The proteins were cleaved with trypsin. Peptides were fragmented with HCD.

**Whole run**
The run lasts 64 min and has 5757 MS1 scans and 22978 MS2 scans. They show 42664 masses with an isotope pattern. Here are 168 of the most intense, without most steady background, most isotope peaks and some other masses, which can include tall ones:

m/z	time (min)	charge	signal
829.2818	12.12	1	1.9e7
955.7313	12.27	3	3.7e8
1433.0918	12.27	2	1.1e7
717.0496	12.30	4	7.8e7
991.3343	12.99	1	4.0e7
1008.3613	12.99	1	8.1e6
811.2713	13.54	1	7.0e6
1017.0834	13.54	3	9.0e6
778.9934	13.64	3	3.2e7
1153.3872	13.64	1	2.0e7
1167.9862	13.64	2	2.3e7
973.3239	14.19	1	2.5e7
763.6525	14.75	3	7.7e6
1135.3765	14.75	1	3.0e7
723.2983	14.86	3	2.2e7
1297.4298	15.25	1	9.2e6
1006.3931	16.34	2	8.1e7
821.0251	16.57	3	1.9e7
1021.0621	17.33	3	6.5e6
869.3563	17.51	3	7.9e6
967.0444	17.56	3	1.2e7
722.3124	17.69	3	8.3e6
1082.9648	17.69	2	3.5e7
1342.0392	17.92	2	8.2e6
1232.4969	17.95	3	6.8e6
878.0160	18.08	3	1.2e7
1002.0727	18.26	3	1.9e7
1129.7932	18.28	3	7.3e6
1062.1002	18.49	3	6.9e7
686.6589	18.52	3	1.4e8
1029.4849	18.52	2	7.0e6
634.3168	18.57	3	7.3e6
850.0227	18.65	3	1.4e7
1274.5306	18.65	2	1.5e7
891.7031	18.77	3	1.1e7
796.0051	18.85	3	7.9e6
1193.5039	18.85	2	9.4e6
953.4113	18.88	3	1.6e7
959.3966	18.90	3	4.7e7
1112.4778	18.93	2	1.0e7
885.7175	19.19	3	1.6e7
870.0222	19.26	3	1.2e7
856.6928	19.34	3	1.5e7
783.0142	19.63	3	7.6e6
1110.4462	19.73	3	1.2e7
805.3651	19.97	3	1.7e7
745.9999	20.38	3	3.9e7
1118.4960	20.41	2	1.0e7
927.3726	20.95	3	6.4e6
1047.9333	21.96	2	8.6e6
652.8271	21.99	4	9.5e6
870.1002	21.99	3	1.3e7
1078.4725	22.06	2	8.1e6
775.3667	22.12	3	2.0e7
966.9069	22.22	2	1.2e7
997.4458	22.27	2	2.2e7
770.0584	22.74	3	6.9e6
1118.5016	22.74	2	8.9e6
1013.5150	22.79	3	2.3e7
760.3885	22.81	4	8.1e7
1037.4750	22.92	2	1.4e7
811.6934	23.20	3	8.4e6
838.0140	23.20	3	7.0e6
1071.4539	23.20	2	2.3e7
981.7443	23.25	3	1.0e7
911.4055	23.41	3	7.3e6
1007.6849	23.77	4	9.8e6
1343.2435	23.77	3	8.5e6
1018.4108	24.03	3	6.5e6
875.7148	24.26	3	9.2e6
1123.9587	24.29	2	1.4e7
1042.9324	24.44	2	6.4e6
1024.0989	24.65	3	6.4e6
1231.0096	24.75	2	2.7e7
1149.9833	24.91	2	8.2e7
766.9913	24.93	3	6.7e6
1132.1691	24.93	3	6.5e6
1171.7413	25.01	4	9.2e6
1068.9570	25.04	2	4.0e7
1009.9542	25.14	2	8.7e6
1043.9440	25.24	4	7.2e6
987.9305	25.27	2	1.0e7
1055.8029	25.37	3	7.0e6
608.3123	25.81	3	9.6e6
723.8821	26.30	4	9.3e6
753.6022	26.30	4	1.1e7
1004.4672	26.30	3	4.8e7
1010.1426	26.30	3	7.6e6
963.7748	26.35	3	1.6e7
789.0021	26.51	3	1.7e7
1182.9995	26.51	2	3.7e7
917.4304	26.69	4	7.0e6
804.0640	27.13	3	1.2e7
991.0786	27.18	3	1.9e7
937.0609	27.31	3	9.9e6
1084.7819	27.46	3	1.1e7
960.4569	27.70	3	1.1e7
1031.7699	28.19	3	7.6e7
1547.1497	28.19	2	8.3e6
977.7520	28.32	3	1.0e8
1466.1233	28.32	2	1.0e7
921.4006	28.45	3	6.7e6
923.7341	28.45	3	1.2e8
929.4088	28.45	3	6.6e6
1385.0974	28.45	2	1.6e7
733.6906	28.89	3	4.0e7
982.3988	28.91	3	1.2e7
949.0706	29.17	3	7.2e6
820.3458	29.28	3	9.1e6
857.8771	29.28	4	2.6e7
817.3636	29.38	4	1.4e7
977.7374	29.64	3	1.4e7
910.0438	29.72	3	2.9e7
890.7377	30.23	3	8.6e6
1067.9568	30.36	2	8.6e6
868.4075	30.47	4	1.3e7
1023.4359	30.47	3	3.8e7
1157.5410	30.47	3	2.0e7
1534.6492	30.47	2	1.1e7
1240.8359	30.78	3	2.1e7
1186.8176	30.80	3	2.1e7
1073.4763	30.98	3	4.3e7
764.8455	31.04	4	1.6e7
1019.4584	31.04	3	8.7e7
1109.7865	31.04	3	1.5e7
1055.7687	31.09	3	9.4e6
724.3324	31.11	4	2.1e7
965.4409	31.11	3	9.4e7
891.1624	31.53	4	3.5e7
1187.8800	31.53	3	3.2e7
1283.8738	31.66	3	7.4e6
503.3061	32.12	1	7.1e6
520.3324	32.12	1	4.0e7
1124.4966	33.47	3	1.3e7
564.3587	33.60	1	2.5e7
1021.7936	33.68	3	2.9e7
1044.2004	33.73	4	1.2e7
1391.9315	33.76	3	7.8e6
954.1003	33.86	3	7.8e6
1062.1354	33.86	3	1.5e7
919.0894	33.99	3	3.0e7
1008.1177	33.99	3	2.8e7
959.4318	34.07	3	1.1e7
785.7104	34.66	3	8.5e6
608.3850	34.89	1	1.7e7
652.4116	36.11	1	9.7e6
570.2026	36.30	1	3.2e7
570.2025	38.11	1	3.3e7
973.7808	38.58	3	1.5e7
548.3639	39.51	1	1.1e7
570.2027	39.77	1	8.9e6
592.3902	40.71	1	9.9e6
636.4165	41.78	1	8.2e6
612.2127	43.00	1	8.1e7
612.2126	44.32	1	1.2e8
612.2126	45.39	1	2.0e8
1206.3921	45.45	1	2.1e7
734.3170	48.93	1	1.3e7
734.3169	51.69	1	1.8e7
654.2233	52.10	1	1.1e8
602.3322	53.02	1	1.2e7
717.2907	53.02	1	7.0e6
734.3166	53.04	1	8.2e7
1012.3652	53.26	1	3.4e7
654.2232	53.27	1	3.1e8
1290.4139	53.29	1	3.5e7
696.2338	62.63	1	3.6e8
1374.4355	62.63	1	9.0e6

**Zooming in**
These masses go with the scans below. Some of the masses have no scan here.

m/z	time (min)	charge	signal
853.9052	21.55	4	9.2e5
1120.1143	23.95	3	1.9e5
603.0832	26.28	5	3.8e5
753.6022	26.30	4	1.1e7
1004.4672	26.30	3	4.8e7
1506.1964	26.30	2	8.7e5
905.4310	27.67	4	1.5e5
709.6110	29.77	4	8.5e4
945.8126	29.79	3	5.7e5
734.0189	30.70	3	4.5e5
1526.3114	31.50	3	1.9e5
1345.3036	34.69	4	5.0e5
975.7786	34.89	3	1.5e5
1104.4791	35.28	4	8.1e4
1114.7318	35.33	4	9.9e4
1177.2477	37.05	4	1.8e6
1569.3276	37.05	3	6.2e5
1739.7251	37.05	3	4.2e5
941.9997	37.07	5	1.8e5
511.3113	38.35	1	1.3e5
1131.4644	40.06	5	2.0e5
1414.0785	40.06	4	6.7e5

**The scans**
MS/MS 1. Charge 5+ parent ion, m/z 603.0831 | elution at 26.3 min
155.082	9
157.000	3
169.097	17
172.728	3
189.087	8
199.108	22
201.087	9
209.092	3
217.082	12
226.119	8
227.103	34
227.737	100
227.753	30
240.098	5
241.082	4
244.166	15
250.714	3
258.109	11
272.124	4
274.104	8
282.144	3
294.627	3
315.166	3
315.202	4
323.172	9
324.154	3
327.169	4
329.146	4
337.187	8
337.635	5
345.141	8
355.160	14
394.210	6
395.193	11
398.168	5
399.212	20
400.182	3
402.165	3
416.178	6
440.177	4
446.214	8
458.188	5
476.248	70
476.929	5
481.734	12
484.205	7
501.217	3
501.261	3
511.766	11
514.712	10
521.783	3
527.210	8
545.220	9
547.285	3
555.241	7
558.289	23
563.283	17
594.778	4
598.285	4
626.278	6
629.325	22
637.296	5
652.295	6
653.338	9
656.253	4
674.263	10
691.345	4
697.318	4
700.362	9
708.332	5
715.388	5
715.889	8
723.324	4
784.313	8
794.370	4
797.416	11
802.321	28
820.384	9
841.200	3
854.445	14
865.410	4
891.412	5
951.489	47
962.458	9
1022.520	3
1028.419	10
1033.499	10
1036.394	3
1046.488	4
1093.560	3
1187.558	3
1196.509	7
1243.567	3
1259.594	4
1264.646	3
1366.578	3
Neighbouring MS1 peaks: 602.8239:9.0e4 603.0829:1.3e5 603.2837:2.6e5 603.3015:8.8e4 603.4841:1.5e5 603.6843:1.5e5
Interpretation: SEGAAEEQPEPAPAPEQEAAAPGPAAGGEAPK, 99%
Annotation:
| m/z | ion |
|---|---|
| 155.082 | int PG |
| 169.097 | int PA |
| 189.087 | a2 |
| 199.108 | int PE-CO |
| 201.087 | int AE |
| 209.092 | int PE-H2O |
| 217.082 | b2 |
| 226.119 | int QP |
| 227.103 | int PE |
| 240.098 | int EQ-H2O |
| 244.166 | y2 |
| 258.109 | int EQ |
| 272.124 | int AAE |
| 274.104 | b3 |
| 315.166 | y7++ |
| 315.202 | y3 |
| 323.172 | int APGP |
| 324.154 | int PEP |
| 329.146 | int QEA |
| 337.187 | int PAPA |
| 345.141 | b4 |
| 355.160 | int EQP |
| 394.210 | int PGPAA |
| 395.193 | int PEPA |
| 398.168 | b5-H2O |
| 399.212 | y9++ |
| 400.182 | int QEAA |
| 416.178 | b5 |
| 458.188 | int AEEQ |
| 476.248 | y11++ |
| 484.205 | int EEQP |
| 501.261 | y5 |
| 511.766 | y12++ |
| 527.210 | b6-H2O |
| 545.220 | b6 |
| 547.285 | y13++ |
| 555.241 | int PEQEA |
| 558.289 | y6 |
| 563.283 | int PEPAPA |
| 626.278 | int PEQEAA |
| 629.325 | y7 |
| 652.295 | int PAPEQE |
| 656.253 | b7-H2O |
| 674.263 | b7 |
| 700.362 | y8 |
| 784.313 | b8-H2O |
| 797.416 | y9 |
| 802.321 | b8 |
| 854.445 | y10 |
| 951.489 | y11 |
| 1022.520 | y12 |
| 1028.419 | b10 |
| 1093.560 | y13 |
| 1196.509 | b12 |

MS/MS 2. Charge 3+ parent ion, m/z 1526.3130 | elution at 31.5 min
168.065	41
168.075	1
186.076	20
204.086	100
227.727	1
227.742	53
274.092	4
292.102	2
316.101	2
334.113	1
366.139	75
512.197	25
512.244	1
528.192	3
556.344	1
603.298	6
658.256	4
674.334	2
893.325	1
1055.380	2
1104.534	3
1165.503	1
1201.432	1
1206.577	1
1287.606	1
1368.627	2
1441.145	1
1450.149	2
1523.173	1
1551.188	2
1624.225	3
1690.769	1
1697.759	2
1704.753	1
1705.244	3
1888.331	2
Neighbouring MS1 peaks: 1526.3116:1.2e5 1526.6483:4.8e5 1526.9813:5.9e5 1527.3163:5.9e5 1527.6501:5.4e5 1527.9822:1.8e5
Interpretation: unassigned

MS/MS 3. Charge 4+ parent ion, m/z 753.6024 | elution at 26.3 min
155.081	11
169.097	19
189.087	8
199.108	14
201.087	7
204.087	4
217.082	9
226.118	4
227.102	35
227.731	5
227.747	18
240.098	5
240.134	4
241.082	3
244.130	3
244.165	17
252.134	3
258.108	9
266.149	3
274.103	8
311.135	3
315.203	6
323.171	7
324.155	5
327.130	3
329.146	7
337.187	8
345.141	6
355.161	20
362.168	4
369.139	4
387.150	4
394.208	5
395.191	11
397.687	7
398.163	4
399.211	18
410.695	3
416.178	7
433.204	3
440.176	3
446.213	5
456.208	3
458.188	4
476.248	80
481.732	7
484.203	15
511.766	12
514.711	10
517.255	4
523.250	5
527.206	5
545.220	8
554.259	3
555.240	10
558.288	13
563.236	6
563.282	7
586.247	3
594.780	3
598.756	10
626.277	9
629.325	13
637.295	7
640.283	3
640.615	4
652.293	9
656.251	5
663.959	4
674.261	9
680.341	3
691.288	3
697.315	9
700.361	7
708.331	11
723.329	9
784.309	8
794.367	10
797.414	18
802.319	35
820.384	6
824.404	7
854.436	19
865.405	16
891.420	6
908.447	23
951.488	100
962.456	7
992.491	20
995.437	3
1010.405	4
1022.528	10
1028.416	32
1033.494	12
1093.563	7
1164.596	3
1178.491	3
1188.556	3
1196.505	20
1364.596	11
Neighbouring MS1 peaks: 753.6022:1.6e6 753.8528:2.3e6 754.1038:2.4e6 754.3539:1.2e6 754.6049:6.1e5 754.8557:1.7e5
Same neutral mass as scan 1, in a different charge state and at about the same time. Recurring here: scan 1's y9, y9++, y10, y11, y11++, y12, y12++ and y13.
Interpretation: SEGAAEEQPEPAPAPEQEAAAPGPAAGGEAPK, 99%
Annotation:
| m/z | ion |
|---|---|
| 155.081 | int PG |
| 169.097 | int PA |
| 189.087 | a2 |
| 199.108 | int PE-CO |
| 201.087 | int AE |
| 217.082 | b2 |
| 226.118 | int QP |
| 227.102 | int PE |
| 240.098 | int EQ-H2O |
| 240.134 | int APA |
| 244.165 | y2 |
| 252.134 | int PGP |
| 258.108 | int EQ |
| 266.149 | int PAP |
| 274.103 | b3 |
| 311.135 | int QEA-H2O |
| 315.203 | y3 |
| 323.171 | int APGP |
| 324.155 | int PEP |
| 327.130 | b4-H2O |
| 329.146 | int QEA |
| 337.187 | int PAPA |
| 345.141 | b4 |
| 355.161 | int EQP |
| 369.139 | int EEQ-H2O |
| 387.150 | int EEQ |
| 394.208 | int PGPAA |
| 395.191 | int PEPA |
| 398.163 | b5-H2O |
| 399.211 | y9++ |
| 416.178 | b5 |
| 458.188 | int AEEQ |
| 476.248 | y11++ |
| 484.203 | int EEQP |
| 511.766 | y12++ |
| 523.250 | int PAPEQ |
| 527.206 | b6-H2O |
| 545.220 | b6 |
| 555.240 | int PEQEA |
| 558.288 | y6 |
| 563.282 | int PEPAPA |
| 626.277 | int PEQEAA |
| 629.325 | y7 |
| 652.293 | int PAPEQE |
| 656.251 | b7-H2O |
| 674.261 | b7 |
| 700.361 | y8 |
| 784.309 | b8-H2O |
| 797.414 | y9 |
| 802.319 | b8 |
| 824.404 | y18++ |
| 854.436 | y10 |
| 908.447 | y20++ |
| 951.488 | y11 |
| 992.491 | y22++ |
| 1010.405 | b10-H2O |
| 1022.528 | y12 |
| 1028.416 | b10 |
| 1093.563 | y13 |
| 1164.596 | y14 |
| 1178.491 | b12-H2O |
| 1196.505 | b12 |
| 1364.596 | b14 |

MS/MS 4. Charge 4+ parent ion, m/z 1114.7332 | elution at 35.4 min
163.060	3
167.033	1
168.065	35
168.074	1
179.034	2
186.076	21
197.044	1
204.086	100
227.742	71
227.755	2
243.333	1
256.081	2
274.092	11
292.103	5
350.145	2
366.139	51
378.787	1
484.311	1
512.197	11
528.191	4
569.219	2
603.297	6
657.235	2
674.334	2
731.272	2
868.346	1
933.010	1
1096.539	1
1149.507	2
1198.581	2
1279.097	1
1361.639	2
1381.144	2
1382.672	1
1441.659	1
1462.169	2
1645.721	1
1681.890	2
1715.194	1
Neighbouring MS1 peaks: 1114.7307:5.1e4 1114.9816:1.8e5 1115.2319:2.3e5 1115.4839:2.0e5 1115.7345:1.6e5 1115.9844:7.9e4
Interpretation: AVISLLN(+2465.89)ETMNEAPEETK selected as M+1, 90%
Annotation:
| m/z | ion |
|---|---|
| 168.065 | HexNAc-2H2O |
| 186.076 | HexNAc-H2O |
| 204.086 | HexNAc |
| 274.092 | NeuAc-H2O |
| 292.103 | NeuAc |
| 366.139 | HexHexNAc |
| 484.311 | b5 |
| 512.197 | HexHexNAcFuc |
| 528.191 | Hex2HexNAc |
| 603.297 | y5 |
| 657.235 | HexHexNAcNeuAc |
| 674.334 | y6 |
| 1096.539 | Y1++ |
| 1149.507 | y10 |
| 1279.097 | Y3++ |

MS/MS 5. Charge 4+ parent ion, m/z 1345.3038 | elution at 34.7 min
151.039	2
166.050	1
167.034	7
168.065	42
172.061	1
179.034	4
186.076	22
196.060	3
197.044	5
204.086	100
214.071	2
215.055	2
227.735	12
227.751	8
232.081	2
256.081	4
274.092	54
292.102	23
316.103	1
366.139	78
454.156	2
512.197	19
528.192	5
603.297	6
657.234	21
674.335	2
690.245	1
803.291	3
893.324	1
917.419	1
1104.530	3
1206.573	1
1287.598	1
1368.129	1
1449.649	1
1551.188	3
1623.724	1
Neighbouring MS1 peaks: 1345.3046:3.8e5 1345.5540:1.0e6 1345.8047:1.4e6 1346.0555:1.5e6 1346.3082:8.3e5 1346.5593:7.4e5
Interpretation: unknown

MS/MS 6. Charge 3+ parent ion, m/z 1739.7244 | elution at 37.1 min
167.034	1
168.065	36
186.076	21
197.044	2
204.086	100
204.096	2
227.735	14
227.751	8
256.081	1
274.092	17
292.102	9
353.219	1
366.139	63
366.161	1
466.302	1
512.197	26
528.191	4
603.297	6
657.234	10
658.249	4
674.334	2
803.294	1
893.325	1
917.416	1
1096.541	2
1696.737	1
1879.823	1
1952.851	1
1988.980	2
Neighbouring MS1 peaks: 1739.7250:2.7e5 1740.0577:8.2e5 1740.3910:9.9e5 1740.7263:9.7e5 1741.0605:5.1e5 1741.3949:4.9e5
Interpretation: unidentified

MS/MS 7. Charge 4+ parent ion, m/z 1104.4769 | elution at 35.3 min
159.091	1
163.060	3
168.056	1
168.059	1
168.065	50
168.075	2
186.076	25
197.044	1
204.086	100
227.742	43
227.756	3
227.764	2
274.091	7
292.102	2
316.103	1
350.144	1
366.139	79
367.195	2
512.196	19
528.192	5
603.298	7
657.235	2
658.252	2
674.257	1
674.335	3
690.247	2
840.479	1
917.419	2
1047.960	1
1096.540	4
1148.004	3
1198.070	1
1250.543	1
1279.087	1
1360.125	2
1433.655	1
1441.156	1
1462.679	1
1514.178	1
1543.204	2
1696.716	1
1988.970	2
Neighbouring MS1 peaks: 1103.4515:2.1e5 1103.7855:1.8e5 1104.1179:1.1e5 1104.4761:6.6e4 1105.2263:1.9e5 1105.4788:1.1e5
Interpretation: AVISLLN(+2424.87)ETMNEAPEETK selected as M+1, 90%
Annotation:
| m/z | ion |
|---|---|
| 168.065 | HexNAc-2H2O |
| 186.076 | HexNAc-H2O |
| 204.086 | HexNAc |
| 274.091 | NeuAc-H2O |
| 292.102 | NeuAc |
| 366.139 | HexHexNAc |
| 512.196 | HexHexNAcFuc |
| 528.192 | Hex2HexNAc |
| 603.298 | y5 |
| 657.235 | HexHexNAcNeuAc |
| 674.335 | y6 |
| 840.479 | b8 |
| 917.419 | y8 |
| 1096.540 | Y1++ |
| 1198.070 | Y2++ |
| 1279.087 | Y3++ |
| 1360.125 | Y4++ |
| 1441.156 | Y5++ |
| 1988.970 | Y0 |

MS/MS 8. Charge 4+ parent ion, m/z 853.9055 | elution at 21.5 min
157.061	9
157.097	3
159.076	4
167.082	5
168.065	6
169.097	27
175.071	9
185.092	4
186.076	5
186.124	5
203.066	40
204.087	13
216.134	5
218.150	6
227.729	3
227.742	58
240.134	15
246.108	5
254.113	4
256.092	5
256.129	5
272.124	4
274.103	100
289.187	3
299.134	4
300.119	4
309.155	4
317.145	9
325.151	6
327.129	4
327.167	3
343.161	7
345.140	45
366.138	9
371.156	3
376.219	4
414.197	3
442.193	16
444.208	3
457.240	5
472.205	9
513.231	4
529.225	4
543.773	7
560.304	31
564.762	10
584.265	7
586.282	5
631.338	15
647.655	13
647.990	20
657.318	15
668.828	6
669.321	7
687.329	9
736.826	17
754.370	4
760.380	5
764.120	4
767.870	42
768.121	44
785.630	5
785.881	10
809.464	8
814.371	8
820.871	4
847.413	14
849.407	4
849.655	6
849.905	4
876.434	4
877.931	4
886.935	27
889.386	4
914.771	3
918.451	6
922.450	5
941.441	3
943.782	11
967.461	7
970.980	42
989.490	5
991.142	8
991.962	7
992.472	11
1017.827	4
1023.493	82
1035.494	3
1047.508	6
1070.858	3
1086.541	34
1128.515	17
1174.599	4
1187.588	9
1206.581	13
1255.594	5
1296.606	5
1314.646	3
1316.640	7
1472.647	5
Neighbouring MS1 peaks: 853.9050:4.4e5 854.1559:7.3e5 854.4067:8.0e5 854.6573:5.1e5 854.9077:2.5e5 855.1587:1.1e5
Interpretation: SDAAPAASDSKPSSAEPAPSSK(+57.02)ETPAASEAPSSAAK, 60%; SDAAPAASDSKPSSAEPAPSSKE(+57.02)TPAASEAPSSAAK, 10%
Too few site-determining ions to place the modification firmly.
Annotation for the leading candidate:
| m/z | ion |
|---|---|
| 157.097 | int PS-CO |
| 159.076 | int AS |
| 167.082 | int PS-H2O |
| 169.097 | int AP |
| 175.071 | a2 |
| 185.092 | int PS |
| 203.066 | b2 |
| 216.134 | int SK |
| 218.150 | y2 |
| 240.134 | int AAP |
| 246.108 | a3 |
| 254.113 | int PSS-H2O |
| 256.092 | b3-H2O |
| 256.129 | int APS |
| 272.124 | int PSS |
| 274.103 | b3 |
| 289.187 | y3 |
| 317.145 | a4 |
| 327.129 | b4-H2O |
| 327.167 | int PAAS |
| 343.161 | int PSSA |
| 345.140 | b4 |
| 376.219 | y4 |
| 414.197 | a5 |
| 442.193 | b5 |
| 457.240 | int PSSK(+57.02) |
| 472.205 | int PSSAE |
| 513.231 | b6 |
| 529.225 | int PAASDS |
| 543.773 | y12++ |
| 560.304 | y6 |
| 584.265 | b7 |
| 586.282 | int PSSK(+57.02)E |
| 631.338 | y7 |
| 647.655 | y20+++ |
| 647.990 | y20+++ 13C |
| 687.329 | int PSSK(+57.02)ET |
| 736.826 | b16++ |
| 760.380 | y8 |
| 785.630 | y33++++ |
| 785.881 | y16-H2O++ |
| 820.871 | b18++ |
| 847.413 | y9 |
| 849.407 | p-H2O++++ |
| 849.655 | p-NH3++++ |
| 849.905 | p-NH3++++ 13C |
| 876.434 | y27+++ |
| 877.931 | y18-H2O++ |
| 886.935 | y18++ |
| 914.771 | y28+++ |
| 918.451 | y10 |
| 922.450 | y19++ |
| 943.782 | y29+++ |
| 967.461 | y30+++ |
| 970.980 | y20++ |
| 989.490 | y11 |
| 991.142 | y31+++ |
| 1023.493 | y32+++ |
| 1035.494 | y21++ |
| 1070.858 | y34+++ |
| 1086.541 | y12 |
| 1187.588 | y13 |
| 1206.581 | y25++ |
| 1316.640 | y14 |
| 1472.647 | b16 |

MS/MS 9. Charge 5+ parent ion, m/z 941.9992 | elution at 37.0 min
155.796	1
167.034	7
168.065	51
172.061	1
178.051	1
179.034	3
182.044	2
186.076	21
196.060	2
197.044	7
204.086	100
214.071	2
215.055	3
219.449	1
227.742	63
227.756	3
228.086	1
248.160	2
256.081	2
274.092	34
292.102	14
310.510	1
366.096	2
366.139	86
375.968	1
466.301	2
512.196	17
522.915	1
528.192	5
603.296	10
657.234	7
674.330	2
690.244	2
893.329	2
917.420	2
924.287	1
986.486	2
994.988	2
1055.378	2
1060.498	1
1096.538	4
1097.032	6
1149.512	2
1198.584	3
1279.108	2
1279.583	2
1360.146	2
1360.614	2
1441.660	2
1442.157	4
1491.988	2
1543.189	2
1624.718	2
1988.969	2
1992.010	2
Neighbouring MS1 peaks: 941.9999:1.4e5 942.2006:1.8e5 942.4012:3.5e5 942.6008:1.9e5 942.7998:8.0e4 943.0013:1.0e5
Interpretation: AVISLLN(+2715.96)ETMNEAPEETK selected as M+1, 90%
Annotation:
| m/z | ion |
|---|---|
| 168.065 | HexNAc-2H2O |
| 186.076 | HexNAc-H2O |
| 204.086 | HexNAc |
| 248.160 | y2 |
| 274.092 | NeuAc-H2O |
| 292.102 | NeuAc |
| 366.139 | HexHexNAc |
| 466.301 | b5-H2O |
| 512.196 | HexHexNAcFuc |
| 528.192 | Hex2HexNAc |
| 603.296 | y5 |
| 657.234 | HexHexNAcNeuAc |
| 674.330 | y6 |
| 917.420 | y8 |
| 994.988 | Y0++ |
| 1096.538 | Y1++ |
| 1097.032 | Y1++ 13C |
| 1149.512 | y10 |
| 1279.108 | Y3++ |
| 1360.146 | Y4++ |
| 1988.969 | Y0 |

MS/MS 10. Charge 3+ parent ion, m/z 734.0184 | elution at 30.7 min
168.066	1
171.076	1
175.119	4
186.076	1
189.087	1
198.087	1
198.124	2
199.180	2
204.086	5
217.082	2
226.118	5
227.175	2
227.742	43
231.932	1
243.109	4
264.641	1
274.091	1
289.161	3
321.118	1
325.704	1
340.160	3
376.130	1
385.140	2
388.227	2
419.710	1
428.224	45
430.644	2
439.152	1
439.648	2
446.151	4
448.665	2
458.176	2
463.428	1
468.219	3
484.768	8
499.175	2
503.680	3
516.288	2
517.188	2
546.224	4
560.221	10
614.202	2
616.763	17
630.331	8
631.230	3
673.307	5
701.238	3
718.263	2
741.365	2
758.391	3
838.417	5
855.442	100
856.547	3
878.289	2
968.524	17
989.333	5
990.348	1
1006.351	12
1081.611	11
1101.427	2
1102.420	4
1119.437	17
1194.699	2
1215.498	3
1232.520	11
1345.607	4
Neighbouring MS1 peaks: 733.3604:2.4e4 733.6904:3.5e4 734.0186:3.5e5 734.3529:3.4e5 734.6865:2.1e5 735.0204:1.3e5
Interpretation: N(+0.98)TNDANSC(+57.02)QIIIPQNQVNR, 65%; NTN(+0.98)DANSC(+57.02)QIIIPQNQVNR, 30%
Too few site-determining ions to place the modification firmly.
Annotation for the leading candidate:
| m/z | ion |
|---|---|
| 175.119 | y1 |
| 189.087 | a2 |
| 198.124 | int PQ-CO |
| 199.180 | int II-CO |
| 217.082 | b2 |
| 226.118 | int PQ |
| 227.175 | int II |
| 243.109 | int QN |
| 289.161 | y2 |
| 340.160 | int PQN |
| 376.130 | int SC(+57.02)Q |
| 388.227 | y3 |
| 419.710 | y7-NH3++ |
| 428.224 | y7++ |
| 446.151 | b4 |
| 468.219 | int PQNQ |
| 484.768 | y8++ |
| 499.175 | b5-H2O |
| 516.288 | y4 |
| 517.188 | b5 |
| 614.202 | b6-NH3 |
| 630.331 | y5 |
| 631.230 | b6 |
| 701.238 | b7-NH3 |
| 718.263 | b7 |
| 741.365 | y6-NH3 |
| 758.391 | y6 |
| 838.417 | y7-NH3 |
| 855.442 | y7 |
| 878.289 | b8 |
| 968.524 | y8 |
| 989.333 | b9-NH3 |
| 1006.351 | b9 |
| 1081.611 | y9 |
| 1101.427 | b10-H2O |
| 1119.437 | b10 |
| 1194.699 | y10 |
| 1215.498 | b11-NH3 |
| 1232.520 | b11 |
| 1345.607 | b12 |

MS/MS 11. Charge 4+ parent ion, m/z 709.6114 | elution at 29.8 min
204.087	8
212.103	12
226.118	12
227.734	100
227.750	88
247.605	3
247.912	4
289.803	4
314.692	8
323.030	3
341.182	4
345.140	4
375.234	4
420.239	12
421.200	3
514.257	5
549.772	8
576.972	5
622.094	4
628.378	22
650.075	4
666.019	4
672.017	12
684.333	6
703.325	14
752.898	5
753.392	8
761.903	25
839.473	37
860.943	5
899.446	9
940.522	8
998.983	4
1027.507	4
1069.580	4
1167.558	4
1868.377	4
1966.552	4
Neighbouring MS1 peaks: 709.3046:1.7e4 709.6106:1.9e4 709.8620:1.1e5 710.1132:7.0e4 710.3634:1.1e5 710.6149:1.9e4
Interpretation: TGTVTQDPVQASQPQTQQTPNPGVSLR, 90%
Annotation:
| m/z | ion |
|---|---|
| 314.692 | y6++ |
| 341.182 | b4-H2O |
| 345.140 | int TQD |
| 375.234 | y3 |
| 420.239 | y8++ |
| 628.378 | y6 |
| 684.333 | int PQTQQT |
| 703.325 | b7 |
| 752.898 | y14-H2O++ |
| 753.392 | y14-NH3++ |
| 761.903 | y14++ |
| 839.473 | y8 |
| 860.943 | y16-NH3++ |
| 899.446 | b9 |
| 940.522 | y9 |
| 1027.507 | b10 |
| 1167.558 | b12-H2O |

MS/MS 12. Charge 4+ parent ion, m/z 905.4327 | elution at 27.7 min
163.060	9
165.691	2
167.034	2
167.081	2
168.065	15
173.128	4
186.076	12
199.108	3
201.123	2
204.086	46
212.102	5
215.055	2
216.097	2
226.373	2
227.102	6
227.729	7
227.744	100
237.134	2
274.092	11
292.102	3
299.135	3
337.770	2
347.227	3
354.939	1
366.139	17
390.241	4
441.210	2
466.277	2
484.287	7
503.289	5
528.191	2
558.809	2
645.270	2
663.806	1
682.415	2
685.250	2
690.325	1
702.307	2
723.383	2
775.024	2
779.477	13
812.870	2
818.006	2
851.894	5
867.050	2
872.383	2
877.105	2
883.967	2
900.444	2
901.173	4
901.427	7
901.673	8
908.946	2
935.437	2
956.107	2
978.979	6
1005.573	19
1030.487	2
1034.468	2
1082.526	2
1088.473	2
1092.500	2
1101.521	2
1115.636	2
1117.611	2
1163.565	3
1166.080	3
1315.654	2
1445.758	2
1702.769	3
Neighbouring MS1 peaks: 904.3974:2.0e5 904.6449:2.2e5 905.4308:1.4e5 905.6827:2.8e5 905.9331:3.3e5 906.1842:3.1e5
Interpretation: LSSGADGNNSSPNSPASFSGHTTPSQQPEPVVHSLK, 90%
Annotation:
| m/z | ion |
|---|---|
| 173.128 | a2 |
| 201.123 | b2 |
| 347.227 | y3 |
| 390.241 | y7++ |
| 466.277 | y4-H2O |
| 484.287 | y4 |
| 503.289 | y9++ |
| 558.809 | y10-NH3++ |
| 682.415 | y6 |
| 702.307 | b8 |
| 723.383 | y13++ |
| 779.477 | y7 |
| 877.105 | y25+++ |
| 883.967 | y16-H2O++ |
| 901.173 | p-NH3++++ |
| 901.427 | p-NH3++++ 13C |
| 901.673 | p-NH3++++ 13C2 |
| 1005.573 | y9 |
| 1166.080 | y22++ |
| 1445.758 | y13 |

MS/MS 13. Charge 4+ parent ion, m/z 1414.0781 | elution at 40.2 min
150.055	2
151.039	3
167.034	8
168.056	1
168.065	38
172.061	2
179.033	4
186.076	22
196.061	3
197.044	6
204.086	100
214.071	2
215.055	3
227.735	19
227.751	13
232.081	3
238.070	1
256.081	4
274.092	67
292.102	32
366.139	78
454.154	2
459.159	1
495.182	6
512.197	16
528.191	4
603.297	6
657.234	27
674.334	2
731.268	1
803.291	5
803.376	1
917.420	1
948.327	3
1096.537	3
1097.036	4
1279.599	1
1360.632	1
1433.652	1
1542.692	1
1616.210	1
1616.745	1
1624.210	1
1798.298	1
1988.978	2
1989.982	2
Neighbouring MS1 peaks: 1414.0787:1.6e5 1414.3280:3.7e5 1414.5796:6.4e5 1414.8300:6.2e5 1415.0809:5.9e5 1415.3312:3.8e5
Interpretation: AVISLLN(+3663.29)ETMNEAPEETK selected as M+1, 90%
Annotation:
| m/z | ion |
|---|---|
| 168.065 | HexNAc-2H2O |
| 186.076 | HexNAc-H2O |
| 204.086 | HexNAc |
| 274.092 | NeuAc-H2O |
| 292.102 | NeuAc |
| 366.139 | HexHexNAc |
| 512.197 | HexHexNAcFuc |
| 528.191 | Hex2HexNAc |
| 603.297 | y5 |
| 657.234 | HexHexNAcNeuAc |
| 674.334 | y6 |
| 803.376 | y7 |
| 917.420 | y8 |
| 1096.537 | Y1++ |
| 1097.036 | Y1++ 13C |
| 1988.978 | Y0 |
| 1989.982 | Y0 13C |

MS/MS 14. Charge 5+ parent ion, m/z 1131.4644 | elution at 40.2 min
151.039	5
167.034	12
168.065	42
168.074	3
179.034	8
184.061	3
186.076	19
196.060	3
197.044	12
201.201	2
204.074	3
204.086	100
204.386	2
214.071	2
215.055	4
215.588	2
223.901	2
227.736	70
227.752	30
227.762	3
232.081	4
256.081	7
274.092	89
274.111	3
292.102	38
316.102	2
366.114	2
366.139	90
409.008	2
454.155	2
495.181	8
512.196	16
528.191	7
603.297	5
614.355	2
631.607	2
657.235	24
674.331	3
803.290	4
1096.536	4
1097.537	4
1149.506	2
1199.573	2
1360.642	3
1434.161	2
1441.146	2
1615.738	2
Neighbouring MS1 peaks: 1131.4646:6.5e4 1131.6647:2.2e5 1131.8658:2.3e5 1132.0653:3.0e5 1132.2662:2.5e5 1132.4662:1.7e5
Interpretation: no confident match

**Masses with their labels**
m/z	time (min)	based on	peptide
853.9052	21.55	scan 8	SDAAPAASDSKPSSAEPAPSSK(+57.02)ETPAASEAPSSAAK (uncertain)
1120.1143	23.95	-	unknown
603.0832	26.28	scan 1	SEGAAEEQPEPAPAPEQEAAAPGPAAGGEAPK
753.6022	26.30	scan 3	SEGAAEEQPEPAPAPEQEAAAPGPAAGGEAPK
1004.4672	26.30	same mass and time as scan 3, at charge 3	SEGAAEEQPEPAPAPEQEAAAPGPAAGGEAPK
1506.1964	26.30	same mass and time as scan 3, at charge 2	SEGAAEEQPEPAPAPEQEAAAPGPAAGGEAPK
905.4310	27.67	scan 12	LSSGADGNNSSPNSPASFSGHTTPSQQPEPVVHSLK
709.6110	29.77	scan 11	TGTVTQDPVQASQPQTQQTPNPGVSLR
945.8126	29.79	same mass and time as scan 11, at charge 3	TGTVTQDPVQASQPQTQQTPNPGVSLR
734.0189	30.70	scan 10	N(+0.98)TNDANSC(+57.02)QIIIPQNQVNR (site uncertain)
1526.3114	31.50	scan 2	unknown
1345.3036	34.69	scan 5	unknown
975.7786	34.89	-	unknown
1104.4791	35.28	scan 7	AVISLLN(+2424.87)ETMNEAPEETK selected as M+1
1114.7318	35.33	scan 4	AVISLLN(+2465.89)ETMNEAPEETK selected as M+1
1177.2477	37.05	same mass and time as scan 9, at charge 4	AVISLLN(+2715.96)ETMNEAPEETK selected as M+1
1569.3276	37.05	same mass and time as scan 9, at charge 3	AVISLLN(+2715.96)ETMNEAPEETK selected as M+1
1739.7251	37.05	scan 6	unknown
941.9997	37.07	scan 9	AVISLLN(+2715.96)ETMNEAPEETK selected as M+1
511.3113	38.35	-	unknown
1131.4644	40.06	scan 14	unknown
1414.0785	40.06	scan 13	AVISLLN(+3663.29)ETMNEAPEETK selected as M+1